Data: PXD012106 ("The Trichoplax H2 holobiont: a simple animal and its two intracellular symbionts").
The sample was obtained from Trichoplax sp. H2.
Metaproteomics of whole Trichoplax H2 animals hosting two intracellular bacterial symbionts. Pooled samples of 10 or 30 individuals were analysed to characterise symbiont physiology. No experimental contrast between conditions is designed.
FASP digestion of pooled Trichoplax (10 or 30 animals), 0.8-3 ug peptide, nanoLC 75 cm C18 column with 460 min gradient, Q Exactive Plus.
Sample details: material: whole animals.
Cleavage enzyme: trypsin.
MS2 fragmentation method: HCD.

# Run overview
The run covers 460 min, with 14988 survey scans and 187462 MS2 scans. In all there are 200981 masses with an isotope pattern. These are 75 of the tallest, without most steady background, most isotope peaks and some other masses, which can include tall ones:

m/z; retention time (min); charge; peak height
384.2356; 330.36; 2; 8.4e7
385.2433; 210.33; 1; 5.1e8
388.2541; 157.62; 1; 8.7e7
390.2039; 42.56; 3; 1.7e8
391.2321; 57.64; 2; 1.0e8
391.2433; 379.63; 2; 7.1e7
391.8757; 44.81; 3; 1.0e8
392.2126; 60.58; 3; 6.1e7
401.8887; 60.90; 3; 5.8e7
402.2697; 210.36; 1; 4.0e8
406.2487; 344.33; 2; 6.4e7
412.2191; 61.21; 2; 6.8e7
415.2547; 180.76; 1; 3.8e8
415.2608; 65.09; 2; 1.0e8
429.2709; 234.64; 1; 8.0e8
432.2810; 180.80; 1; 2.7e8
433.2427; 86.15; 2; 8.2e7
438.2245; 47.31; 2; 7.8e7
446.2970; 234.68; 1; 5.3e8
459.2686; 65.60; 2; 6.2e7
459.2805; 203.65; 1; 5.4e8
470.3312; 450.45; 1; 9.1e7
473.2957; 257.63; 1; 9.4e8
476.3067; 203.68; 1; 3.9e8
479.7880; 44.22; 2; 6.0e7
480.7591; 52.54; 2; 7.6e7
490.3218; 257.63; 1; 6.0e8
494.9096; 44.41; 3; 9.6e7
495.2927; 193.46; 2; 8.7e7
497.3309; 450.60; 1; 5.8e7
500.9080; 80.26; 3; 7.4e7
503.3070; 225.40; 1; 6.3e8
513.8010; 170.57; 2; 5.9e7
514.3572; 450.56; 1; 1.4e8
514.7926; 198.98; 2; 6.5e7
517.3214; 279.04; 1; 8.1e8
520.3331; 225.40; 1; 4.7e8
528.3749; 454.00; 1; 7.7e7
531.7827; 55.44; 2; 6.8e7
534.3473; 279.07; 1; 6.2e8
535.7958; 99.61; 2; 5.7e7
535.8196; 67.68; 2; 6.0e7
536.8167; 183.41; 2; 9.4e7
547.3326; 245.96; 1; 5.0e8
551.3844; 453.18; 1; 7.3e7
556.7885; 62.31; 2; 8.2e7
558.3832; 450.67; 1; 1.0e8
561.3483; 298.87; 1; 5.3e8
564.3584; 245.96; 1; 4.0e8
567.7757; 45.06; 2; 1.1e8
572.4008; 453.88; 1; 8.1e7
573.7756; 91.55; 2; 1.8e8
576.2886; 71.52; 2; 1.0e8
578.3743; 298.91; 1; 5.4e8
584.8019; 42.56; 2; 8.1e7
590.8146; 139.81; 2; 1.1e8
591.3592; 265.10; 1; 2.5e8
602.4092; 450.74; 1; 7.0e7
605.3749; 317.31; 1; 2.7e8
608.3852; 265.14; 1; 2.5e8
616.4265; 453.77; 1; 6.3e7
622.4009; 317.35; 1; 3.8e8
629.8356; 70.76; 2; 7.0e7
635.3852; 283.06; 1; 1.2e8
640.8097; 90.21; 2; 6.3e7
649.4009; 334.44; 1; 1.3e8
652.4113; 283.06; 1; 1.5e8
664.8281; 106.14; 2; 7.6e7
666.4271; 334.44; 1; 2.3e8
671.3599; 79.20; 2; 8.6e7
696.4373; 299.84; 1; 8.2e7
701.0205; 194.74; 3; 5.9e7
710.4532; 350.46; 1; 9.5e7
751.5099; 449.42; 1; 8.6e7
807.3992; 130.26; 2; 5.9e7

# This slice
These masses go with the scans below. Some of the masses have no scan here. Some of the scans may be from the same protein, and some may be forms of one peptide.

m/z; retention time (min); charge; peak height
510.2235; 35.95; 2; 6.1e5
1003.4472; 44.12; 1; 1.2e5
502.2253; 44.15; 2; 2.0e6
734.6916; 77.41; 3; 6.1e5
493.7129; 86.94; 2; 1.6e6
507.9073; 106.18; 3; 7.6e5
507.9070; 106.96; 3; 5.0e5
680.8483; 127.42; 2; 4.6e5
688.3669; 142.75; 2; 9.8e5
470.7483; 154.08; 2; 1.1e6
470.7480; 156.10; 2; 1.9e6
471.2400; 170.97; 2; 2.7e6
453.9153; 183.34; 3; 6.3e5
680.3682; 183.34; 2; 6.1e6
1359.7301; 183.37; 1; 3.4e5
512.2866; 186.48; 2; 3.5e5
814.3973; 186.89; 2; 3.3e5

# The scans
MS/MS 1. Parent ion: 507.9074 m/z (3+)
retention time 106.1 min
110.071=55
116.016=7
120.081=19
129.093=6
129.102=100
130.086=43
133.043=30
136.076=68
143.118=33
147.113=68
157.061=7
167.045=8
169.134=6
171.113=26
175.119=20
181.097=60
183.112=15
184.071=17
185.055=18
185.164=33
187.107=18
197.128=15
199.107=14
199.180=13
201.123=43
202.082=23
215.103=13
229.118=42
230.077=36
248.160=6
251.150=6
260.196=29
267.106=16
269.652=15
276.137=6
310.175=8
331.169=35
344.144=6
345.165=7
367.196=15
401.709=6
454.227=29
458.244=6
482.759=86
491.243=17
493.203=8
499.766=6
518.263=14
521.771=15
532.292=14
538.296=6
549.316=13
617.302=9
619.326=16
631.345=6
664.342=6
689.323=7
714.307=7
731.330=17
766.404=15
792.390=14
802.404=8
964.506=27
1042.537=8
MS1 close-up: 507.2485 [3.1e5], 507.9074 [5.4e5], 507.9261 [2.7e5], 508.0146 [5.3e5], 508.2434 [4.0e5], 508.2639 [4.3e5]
First choice: M(ox)KLELC(cam)NYSGYK
Match confidence: 0.99
Source protein: Large ribosomal subunit protein eL24 (TRIADDRAFT_63955, B3RY96, Trichoplax adhaerens)
Peak identities: 147.11 is y1, 310.18 is y2, 367.20 is y3, 454.23 is y4, 731.33 is y6, 276.14 is b2, 518.26 is b4, 631.35 is b5, 129.10 is y1-H2O, 130.09 is y1-NH3, 714.31 is y6-NH3, 133.04 is Imm-C(cam), 136.08 is Imm-Y

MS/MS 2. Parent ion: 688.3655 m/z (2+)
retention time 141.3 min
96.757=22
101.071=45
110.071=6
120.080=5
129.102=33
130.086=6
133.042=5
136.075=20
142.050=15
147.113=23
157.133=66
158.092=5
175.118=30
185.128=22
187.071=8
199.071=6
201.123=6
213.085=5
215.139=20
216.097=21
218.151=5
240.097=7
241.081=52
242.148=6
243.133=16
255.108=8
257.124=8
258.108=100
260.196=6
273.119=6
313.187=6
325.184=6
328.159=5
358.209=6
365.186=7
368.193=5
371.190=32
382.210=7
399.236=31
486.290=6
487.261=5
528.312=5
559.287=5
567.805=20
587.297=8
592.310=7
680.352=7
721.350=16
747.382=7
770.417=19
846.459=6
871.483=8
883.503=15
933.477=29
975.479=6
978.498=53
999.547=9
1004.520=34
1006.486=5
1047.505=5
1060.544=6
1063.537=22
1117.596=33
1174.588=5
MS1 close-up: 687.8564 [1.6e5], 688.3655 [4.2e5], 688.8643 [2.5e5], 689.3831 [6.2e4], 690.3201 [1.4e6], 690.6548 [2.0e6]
First choice: AIQGATLENIM(ox)AK
Match confidence: 0.99
Source protein: Large ribosomal subunit protein eL24 (TRIADDRAFT_63955, B3RY96, Trichoplax adhaerens)
Peak identities: 147.11 is y1, 218.15 is y2, 365.19 is y3, 592.31 is y5, 721.35 is y6, 1063.54 is y10, 185.13 is b2, 313.19 is b3, 129.10 is y1-H2O, 130.09 is y1-NH3, 201.12 is y2-NH3, 528.31 is y5-CH4SO, 871.48 is y8-CH4SO, 999.55 is y10-CH4SO, 1174.59 is y11-NH3, 587.30 is y11-H2O 2+, 157.13 is a2, 101.07 is Imm-Q

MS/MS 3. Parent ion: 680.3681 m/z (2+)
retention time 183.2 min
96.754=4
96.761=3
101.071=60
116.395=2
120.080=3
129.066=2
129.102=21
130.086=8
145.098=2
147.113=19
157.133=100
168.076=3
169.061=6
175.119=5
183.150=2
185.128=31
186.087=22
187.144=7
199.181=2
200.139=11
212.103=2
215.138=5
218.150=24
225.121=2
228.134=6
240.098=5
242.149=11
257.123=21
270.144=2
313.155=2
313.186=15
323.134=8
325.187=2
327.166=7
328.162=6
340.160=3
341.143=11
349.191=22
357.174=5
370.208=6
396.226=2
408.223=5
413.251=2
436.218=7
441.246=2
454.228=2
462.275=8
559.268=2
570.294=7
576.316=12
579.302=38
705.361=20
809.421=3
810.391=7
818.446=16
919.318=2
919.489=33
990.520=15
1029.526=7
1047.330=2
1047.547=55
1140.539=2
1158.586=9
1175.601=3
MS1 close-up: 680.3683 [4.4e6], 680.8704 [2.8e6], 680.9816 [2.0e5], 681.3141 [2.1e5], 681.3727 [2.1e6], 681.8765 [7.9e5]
Compared with scan 2, the neutral mass is about 15.99 Da lighter. Shared peaks include scan 2's b2, b3, y1 and y2. Moved by the same mass: scan 2's y3 to 349.19, y5 to 576.32, y6 to 705.36, y10 to 1047.55.
First choice: AIQGATLENIMAK
Match confidence: 0.99
Source protein: Large ribosomal subunit protein eL24 (TRIADDRAFT_63955, B3RY96, Trichoplax adhaerens)
Peak identities: 147.11 is y1, 218.15 is y2, 349.19 is y3, 462.28 is y4, 576.32 is y5, 705.36 is y6, 818.45 is y7, 919.49 is y8, 990.52 is y9, 1047.55 is y10, 1175.60 is y11, 185.13 is b2, 313.19 is b3, 370.21 is b4, 441.25 is b5, 129.10 is y1-H2O, 130.09 is y1-NH3, 200.14 is y2-H2O, 1029.53 is y10-H2O, 1158.59 is y11-NH3, 579.30 is y11-H2O 2+, 157.13 is a2, 413.25 is a5, 129.07 is int. GA, 186.09 is int. QG, 187.14 is int. TL-CO, 215.14 is int. TL, 228.13 is int. NI, 242.15 is int. IQ, 257.12 is int. QGA, 357.17 is int. LEN, 101.07 is Imm-Q

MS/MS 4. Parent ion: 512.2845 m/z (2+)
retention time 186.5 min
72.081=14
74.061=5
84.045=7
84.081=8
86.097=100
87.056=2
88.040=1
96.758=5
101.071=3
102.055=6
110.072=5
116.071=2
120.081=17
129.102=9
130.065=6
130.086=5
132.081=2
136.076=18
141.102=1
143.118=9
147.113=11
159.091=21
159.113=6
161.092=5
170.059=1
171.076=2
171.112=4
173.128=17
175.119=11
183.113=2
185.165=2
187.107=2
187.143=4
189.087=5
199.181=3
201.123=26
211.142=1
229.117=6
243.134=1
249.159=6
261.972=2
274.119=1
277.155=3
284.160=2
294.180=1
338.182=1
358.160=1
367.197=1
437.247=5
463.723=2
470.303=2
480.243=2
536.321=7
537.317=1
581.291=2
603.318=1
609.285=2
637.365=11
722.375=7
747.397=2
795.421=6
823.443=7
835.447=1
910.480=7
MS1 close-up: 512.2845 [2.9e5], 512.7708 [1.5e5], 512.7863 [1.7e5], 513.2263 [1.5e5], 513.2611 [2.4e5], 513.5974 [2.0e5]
First choice: ISWTVVYR
Match confidence: 0.99
Source protein: Large ribosomal subunit protein eL24 (TRIADDRAFT_63955, B3RY96, Trichoplax adhaerens)
Peak identities: 175.12 is y1, 338.18 is y2, 437.25 is y3, 536.32 is y4, 637.37 is y5, 823.44 is y6, 910.48 is y7, 201.12 is b2, 183.11 is b2-H2O, 173.13 is a2, 274.12 is int. SW, 72.08 is Imm-V, 74.06 is Imm-T, 86.10 is Imm-L/I, 136.08 is Imm-Y, 159.09 is Imm-W

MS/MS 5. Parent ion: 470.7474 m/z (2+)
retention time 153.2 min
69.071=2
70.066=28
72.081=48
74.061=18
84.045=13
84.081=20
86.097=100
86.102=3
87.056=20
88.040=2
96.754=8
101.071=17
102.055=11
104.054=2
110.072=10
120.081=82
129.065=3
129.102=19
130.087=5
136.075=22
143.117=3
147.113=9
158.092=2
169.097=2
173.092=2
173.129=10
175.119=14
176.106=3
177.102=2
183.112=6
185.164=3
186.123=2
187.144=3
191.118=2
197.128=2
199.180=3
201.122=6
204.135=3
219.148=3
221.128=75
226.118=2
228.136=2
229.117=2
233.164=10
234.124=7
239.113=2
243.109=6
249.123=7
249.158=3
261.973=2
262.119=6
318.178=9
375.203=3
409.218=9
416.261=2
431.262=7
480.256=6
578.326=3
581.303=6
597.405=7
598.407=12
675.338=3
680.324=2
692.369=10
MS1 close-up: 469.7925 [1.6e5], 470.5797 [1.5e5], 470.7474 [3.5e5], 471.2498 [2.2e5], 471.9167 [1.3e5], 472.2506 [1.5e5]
First choice: TFNFLNGK
Match confidence: 0.99
Source protein: Large ribosomal subunit protein eL24 (TRIADDRAFT_63955, B3RY96, Trichoplax adhaerens)
Peak identities: 147.11 is y1, 204.14 is y2, 318.18 is y3, 431.26 is y4, 578.33 is y5, 692.37 is y6, 249.12 is b2, 129.10 is y1-H2O, 130.09 is y1-NH3, 186.12 is y2-H2O, 74.06 is a1, 221.13 is a2, 228.14 is int. LN, 234.12 is int. FN-CO, 262.12 is int. FN, 375.20 is int. NFL, 84.08 is Imm-K-NH3, 86.10 is Imm-L/I, 87.06 is Imm-N, 120.08 is Imm-F

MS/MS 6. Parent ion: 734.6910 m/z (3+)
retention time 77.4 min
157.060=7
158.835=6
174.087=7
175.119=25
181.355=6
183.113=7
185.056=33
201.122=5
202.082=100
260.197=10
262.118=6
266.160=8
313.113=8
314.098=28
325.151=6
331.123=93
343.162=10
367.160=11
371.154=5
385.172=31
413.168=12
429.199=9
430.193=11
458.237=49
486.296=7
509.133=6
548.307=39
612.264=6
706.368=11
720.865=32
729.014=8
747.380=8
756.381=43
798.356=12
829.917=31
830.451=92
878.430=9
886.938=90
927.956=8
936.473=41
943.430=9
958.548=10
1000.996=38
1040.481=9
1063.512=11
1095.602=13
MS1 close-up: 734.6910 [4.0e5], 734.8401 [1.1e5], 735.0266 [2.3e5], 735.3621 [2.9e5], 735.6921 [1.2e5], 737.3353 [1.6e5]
First choice: no peptide assigned

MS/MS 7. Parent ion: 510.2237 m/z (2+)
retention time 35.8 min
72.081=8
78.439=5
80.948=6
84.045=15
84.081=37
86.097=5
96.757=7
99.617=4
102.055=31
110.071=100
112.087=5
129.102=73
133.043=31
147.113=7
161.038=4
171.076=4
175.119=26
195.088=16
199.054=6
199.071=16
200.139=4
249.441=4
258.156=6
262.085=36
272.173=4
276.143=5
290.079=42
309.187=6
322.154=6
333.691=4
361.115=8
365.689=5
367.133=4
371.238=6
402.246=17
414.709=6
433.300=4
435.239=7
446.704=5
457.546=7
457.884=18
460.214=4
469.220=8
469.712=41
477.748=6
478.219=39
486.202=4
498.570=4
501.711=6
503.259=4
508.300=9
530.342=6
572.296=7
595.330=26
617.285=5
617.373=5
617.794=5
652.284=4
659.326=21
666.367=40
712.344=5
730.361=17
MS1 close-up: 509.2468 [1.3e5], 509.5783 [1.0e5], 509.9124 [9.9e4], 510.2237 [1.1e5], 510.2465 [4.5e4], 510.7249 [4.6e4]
First choice: C(cam)EASHLM(ox)R
Match confidence: 0.99
Source protein: Large ribosomal subunit protein eL24 (TRIADDRAFT_63955, B3RY96, Trichoplax adhaerens)
Peak identities: 175.12 is y1, 322.15 is y2, 435.24 is y3, 572.30 is y4, 659.33 is y5, 730.36 is y6, 365.69 is y6 2+, 290.08 is b2, 361.12 is b3, 258.16 is y2-CH4SO, 371.24 is y3-CH4SO, 508.30 is y4-CH4SO, 595.33 is y5-CH4SO, 666.37 is y6-CH4SO, 712.34 is y6-H2O, 133.04 is a1, 262.09 is a2, 501.71 is p-NH3 2+, 84.05 is Imm-E-H2O, 86.10 is Imm-L/I, 102.06 is Imm-E, 110.07 is Imm-H, 112.09 is Imm-R-NH3

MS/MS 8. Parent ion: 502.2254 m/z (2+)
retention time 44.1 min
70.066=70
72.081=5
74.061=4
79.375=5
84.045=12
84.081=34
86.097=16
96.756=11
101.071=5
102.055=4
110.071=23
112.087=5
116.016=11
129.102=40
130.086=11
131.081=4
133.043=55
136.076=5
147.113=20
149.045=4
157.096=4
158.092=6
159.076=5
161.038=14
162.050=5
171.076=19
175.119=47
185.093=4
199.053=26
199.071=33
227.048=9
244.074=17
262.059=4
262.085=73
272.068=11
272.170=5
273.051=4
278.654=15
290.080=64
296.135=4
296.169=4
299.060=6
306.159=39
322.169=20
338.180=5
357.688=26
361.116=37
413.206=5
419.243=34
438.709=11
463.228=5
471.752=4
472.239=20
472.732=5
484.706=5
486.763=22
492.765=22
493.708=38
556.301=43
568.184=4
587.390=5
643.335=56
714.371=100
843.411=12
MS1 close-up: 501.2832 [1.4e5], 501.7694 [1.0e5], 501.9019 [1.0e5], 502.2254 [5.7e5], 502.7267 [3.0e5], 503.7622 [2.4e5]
Relative to scan 7, the neutral mass is about 16.00 Da lighter. Shared peaks include that scan's b2, b3 and y1. Shifted by that mass: that scan's y2 to 306.16, y3 to 419.24, y4 to 556.30, y5 to 643.34, y6 to 714.37.
First choice: C(cam)EASHLMR
Match confidence: 0.99
Source protein: Large ribosomal subunit protein eL24 (TRIADDRAFT_63955, B3RY96, Trichoplax adhaerens)
Peak identities: 175.12 is y1, 306.16 is y2, 419.24 is y3, 556.30 is y4, 278.65 is y4 2+, 643.34 is y5, 322.17 is y5 2+, 714.37 is y6, 357.69 is y6 2+, 843.41 is y7, 290.08 is b2, 361.12 is b3, 158.09 is y1-NH3, 413.21 is y7-H2O 2+, 272.07 is b2-H2O, 133.04 is a1, 262.09 is a2, 493.71 is p-NH3 2+, 131.08 is int. AS-CO, 159.08 is int. AS, 296.14 is int. ASH, 338.18 is int. SHL, 84.05 is Imm-E-H2O, 86.10 is Imm-L/I, 102.06 is Imm-E, 110.07 is Imm-H, 112.09 is Imm-R-NH3

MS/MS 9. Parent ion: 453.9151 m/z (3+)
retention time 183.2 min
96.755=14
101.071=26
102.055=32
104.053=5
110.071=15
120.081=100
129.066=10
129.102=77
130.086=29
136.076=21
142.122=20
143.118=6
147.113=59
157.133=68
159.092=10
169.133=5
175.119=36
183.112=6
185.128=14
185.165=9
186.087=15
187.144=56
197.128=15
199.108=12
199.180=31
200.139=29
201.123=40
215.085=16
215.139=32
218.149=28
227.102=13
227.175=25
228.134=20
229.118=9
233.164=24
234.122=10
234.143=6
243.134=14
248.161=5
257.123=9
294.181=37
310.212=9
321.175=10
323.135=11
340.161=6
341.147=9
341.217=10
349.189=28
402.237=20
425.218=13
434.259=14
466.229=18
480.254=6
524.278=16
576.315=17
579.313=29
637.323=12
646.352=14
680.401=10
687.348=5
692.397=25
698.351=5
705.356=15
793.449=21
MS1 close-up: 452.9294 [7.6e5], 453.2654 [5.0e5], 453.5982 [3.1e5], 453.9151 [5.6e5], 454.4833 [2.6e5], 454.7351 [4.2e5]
Same neutral mass as scan 3, at another charge and at about the same time. Recurring here: that scan's b2, y1, y2, y3, y5 and y6.
First choice: AIQGATLENIMAK
Match confidence: 0.99
Source protein: Large ribosomal subunit protein eL24 (TRIADDRAFT_63955, B3RY96, Trichoplax adhaerens)
Peak identities: 147.11 is y1, 218.15 is y2, 349.19 is y3, 576.32 is y5, 705.36 is y6, 524.28 is y10 2+, 185.13 is b2, 129.10 is y1-H2O, 130.09 is y1-NH3, 200.14 is y2-H2O, 201.12 is y2-NH3, 687.35 is y6-H2O, 157.13 is a2, 257.12 is int. QGA, 101.07 is Imm-Q, 102.06 is Imm-E, 104.05 is Imm-M

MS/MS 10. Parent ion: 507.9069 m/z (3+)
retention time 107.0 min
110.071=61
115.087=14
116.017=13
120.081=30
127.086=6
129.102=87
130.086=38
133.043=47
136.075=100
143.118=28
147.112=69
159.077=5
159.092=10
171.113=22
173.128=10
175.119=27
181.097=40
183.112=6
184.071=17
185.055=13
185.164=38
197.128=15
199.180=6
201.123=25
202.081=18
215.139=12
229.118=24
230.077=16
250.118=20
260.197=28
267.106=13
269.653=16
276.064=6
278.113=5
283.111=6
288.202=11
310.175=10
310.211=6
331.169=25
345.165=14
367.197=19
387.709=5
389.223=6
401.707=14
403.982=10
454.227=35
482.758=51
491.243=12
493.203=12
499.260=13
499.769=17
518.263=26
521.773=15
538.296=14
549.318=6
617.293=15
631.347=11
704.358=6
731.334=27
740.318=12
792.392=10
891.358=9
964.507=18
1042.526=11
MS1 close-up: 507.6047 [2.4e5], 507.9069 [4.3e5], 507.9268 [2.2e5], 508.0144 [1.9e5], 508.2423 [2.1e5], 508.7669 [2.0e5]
The same precursor as scan 1. The peaks in common include that scan's b4, b5, y1, y2, y3, y4 and y6.
First choice: M(ox)KLELC(cam)NYSGYK
Match confidence: 0.99
Source protein: Large ribosomal subunit protein eL24 (TRIADDRAFT_63955, B3RY96, Trichoplax adhaerens)
Peak identities: 147.11 is y1, 310.18 is y2, 367.20 is y3, 454.23 is y4, 617.29 is y5, 731.33 is y6, 891.36 is y7, 389.22 is b3, 518.26 is b4, 631.35 is b5, 129.10 is y1-H2O, 130.09 is y1-NH3, 133.04 is Imm-C(cam), 136.08 is Imm-Y

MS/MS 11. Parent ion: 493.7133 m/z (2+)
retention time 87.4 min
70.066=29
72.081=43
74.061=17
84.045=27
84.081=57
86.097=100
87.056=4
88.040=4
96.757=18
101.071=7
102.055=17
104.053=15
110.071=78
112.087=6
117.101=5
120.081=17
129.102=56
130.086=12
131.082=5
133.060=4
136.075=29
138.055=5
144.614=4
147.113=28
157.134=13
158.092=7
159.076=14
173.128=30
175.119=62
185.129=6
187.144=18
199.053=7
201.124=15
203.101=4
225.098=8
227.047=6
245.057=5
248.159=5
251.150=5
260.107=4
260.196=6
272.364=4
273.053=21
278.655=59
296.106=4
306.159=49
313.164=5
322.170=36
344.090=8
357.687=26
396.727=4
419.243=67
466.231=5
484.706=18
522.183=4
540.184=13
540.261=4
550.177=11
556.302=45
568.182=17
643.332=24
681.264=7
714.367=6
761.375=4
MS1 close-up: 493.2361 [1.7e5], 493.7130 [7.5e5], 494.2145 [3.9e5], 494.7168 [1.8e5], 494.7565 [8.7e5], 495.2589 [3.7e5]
Compared with scan 8, this peptide measures about 17.02 Da lighter. Recurring here: scan 8's y2, y3, y4, y4 2+, y5, y5 2+, y6 and y6 2+. Shifted by that mass: that scan's b2 to 273.05, b3 to 344.09.
First choice: C(pyrocam)EASHLMR
Match confidence: 0.75
Next best: none of these, probability 0.25
Source protein: Large ribosomal subunit protein eL24 (TRIADDRAFT_63955, B3RY96, Trichoplax adhaerens), if the peptide is right
Peak identities: 175.12 is y1, 306.16 is y2, 419.24 is y3, 556.30 is y4, 278.66 is y4 2+, 643.33 is y5, 322.17 is y5 2+, 714.37 is y6, 357.69 is y6 2+, 273.05 is b2, 344.09 is b3, 568.18 is b5, 681.26 is b6, 158.09 is y1-NH3, 313.16 is y5-H2O 2+, 245.06 is a2, 540.18 is a5, 484.71 is p-H2O 2+, 131.08 is int. AS-CO, 159.08 is int. AS, 225.10 is int. SH, 251.15 is int. HL, 84.05 is Imm-E-H2O, 86.10 is Imm-L/I, 102.06 is Imm-E, 104.05 is Imm-M, 110.07 is Imm-H, 112.09 is Imm-R-NH3

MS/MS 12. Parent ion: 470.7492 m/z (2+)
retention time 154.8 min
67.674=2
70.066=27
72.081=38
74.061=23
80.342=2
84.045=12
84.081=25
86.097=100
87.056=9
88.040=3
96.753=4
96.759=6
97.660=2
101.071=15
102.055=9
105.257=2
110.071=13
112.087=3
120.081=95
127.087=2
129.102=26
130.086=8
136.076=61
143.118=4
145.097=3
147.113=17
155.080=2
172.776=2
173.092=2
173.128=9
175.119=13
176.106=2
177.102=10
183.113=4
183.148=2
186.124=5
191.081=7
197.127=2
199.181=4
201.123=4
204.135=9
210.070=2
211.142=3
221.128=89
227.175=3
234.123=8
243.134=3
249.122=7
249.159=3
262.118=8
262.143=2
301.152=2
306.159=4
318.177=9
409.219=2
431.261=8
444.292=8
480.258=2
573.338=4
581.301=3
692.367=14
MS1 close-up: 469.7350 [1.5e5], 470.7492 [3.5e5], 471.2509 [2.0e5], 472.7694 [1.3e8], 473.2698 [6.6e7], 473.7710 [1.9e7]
Same precursor as scan 5, but 2 min later. Shared peaks include that scan's b2, y1, y2, y3, y4 and y6.
First choice: TFNFLNGK
Match confidence: 0.99
Source protein: Large ribosomal subunit protein eL24 (TRIADDRAFT_63955, B3RY96, Trichoplax adhaerens)
Peak identities: 147.11 is y1, 204.14 is y2, 318.18 is y3, 431.26 is y4, 692.37 is y6, 249.12 is b2, 129.10 is y1-H2O, 130.09 is y1-NH3, 186.12 is y2-H2O, 301.15 is y3-NH3, 74.06 is a1, 221.13 is a2, 234.12 is int. FN-CO, 262.12 is int. FN, 84.08 is Imm-K-NH3, 86.10 is Imm-L/I, 87.06 is Imm-N, 120.08 is Imm-F

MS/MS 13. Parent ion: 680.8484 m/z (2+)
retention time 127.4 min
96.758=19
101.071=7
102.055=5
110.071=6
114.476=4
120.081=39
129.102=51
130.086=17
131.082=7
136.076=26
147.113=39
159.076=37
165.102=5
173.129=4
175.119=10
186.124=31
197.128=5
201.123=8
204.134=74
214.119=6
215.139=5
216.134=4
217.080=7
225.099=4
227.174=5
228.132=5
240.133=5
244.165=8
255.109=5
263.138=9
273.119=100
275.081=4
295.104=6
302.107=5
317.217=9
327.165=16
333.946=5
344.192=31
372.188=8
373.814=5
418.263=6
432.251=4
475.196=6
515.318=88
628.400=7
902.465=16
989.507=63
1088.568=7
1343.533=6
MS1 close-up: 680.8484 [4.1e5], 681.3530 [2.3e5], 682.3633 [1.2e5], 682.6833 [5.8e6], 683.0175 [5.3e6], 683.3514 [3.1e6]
First choice: TGNVSC(cam)NLPTIGK
Match confidence: 0.99
Source protein: S1 motif domain-containing protein (TRIADDRAFT_50612, B3S3C6, Trichoplax adhaerens)
Peak identities: 147.11 is y1, 204.13 is y2, 317.22 is y3, 418.26 is y4, 515.32 is y5, 628.40 is y6, 902.47 is y8, 989.51 is y9, 1088.57 is y10, 159.08 is b2, 273.12 is b3, 372.19 is b4, 129.10 is y1-H2O, 130.09 is y1-NH3, 186.12 is y2-H2O, 255.11 is b3-H2O, 131.08 is a2, 344.19 is a4, 197.13 is int. TI-H2O, 214.12 is int. NV, 215.14 is int. TI, 228.13 is int. NL, 275.08 is int. C(cam)N, 475.20 is int. SC(cam)NL

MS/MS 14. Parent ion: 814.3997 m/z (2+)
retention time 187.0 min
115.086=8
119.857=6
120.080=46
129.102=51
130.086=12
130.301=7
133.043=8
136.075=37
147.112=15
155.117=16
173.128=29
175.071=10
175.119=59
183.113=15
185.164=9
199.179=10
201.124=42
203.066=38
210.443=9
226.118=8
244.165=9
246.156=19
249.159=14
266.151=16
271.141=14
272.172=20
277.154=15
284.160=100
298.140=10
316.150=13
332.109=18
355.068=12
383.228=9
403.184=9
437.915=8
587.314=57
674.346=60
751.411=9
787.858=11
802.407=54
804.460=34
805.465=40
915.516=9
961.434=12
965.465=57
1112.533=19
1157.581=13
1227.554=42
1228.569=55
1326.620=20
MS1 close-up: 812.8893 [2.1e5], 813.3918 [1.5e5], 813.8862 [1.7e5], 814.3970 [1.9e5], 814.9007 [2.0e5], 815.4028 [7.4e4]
First choice: LSTVDFYQSPSVER
Match confidence: 0.99
Source protein: Phosphatidylglycerophosphatase and protein-tyrosine phosphatase 1 (TRIADDRAFT_56005, B3RTQ1, Trichoplax adhaerens)
Peak identities: 175.12 is y1, 587.31 is y5, 674.35 is y6, 802.41 is y7, 965.47 is y8, 1112.53 is y9, 1227.55 is y10, 1326.62 is y11, 201.12 is b2, 183.11 is b2-H2O, 284.16 is b3-H2O, 383.23 is b4-H2O, 173.13 is a2, 298.14 is int. TVD-H2O, 316.15 is int. TVD, 403.18 is int. STVD, 120.08 is Imm-F, 136.08 is Imm-Y

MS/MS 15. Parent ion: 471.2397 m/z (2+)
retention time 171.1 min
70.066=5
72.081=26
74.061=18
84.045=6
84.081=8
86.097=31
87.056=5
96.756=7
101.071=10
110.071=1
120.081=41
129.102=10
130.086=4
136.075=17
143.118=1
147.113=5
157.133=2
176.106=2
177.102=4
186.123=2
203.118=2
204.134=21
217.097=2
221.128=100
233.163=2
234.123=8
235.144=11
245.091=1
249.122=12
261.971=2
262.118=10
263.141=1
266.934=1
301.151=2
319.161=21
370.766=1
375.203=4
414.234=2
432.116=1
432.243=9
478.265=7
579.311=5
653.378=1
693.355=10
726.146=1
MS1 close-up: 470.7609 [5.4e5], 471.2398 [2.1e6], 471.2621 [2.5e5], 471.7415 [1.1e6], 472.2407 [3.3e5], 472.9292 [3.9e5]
Against scan 12, this peptide measures about 0.98 Da heavier. Shared peaks include that scan's b2, y1 and y2. Moved by the same mass: scan 12's y3 to 319.16, y4 to 432.24, y6 to 693.36.
First choice: TFNFLN(deam)GK
Match confidence: 0.99
Source protein: Large ribosomal subunit protein eL24 (TRIADDRAFT_63955, B3RY96, Trichoplax adhaerens)
Peak identities: 147.11 is y1, 204.13 is y2, 319.16 is y3, 432.24 is y4, 579.31 is y5, 693.36 is y6, 249.12 is b2, 129.10 is y1-H2O, 130.09 is y1-NH3, 186.12 is y2-H2O, 301.15 is y3-H2O, 414.23 is y4-H2O, 74.06 is a1, 221.13 is a2, 234.12 is int. FN-CO, 262.12 is int. FN, 375.20 is int. NFL, 84.08 is Imm-K-NH3, 86.10 is Imm-L/I, 87.06 is Imm-N, 120.08 is Imm-F

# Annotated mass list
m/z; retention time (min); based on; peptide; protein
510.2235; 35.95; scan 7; C(cam)EASHLM(ox)R; Large ribosomal subunit protein eL24 (B3RY96)
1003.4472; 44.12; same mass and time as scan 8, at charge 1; C(cam)EASHLMR; Large ribosomal subunit protein eL24 (B3RY96)
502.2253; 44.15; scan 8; C(cam)EASHLMR; Large ribosomal subunit protein eL24 (B3RY96)
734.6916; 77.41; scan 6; unknown; -
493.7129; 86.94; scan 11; C(pyrocam)EASHLMR (uncertain); Large ribosomal subunit protein eL24 (B3RY96), if the peptide is right
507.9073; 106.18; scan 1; M(ox)KLELC(cam)NYSGYK; Large ribosomal subunit protein eL24 (B3RY96)
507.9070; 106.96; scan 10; M(ox)KLELC(cam)NYSGYK; Large ribosomal subunit protein eL24 (B3RY96)
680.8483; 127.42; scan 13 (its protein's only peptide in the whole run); TGNVSC(cam)NLPTIGK; S1 motif domain-containing protein (B3S3C6) (rests on one peptide)
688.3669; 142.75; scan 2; AIQGATLENIM(ox)AK; Large ribosomal subunit protein eL24 (B3RY96)
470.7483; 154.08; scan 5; TFNFLNGK; Large ribosomal subunit protein eL24 (B3RY96)
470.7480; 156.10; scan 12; TFNFLNGK; Large ribosomal subunit protein eL24 (B3RY96)
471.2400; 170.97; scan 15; TFNFLN(deam)GK; Large ribosomal subunit protein eL24 (B3RY96)
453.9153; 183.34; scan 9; AIQGATLENIMAK; Large ribosomal subunit protein eL24 (B3RY96)
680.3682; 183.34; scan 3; AIQGATLENIMAK; Large ribosomal subunit protein eL24 (B3RY96)
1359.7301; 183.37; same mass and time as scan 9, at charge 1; AIQGATLENIMAK; Large ribosomal subunit protein eL24 (B3RY96)
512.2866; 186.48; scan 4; ISWTVVYR; Large ribosomal subunit protein eL24 (B3RY96)
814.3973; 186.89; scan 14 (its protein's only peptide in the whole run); LSTVDFYQSPSVER; Phosphatidylglycerophosphatase and protein-tyrosine phosphatase 1 (B3RTQ1) (rests on one peptide)

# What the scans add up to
- Scans 1, 2, 3, 4, 5, 7, 8, 9, 10, 12 and 15: 5 peptides of Large ribosomal subunit protein eL24 (TRIADDRAFT_63955, B3RY96, Trichoplax adhaerens). These scans cover residues 1-12, 28-43, 49-56 and 81-93 of its 150 residues. Scan 11 may belong here too.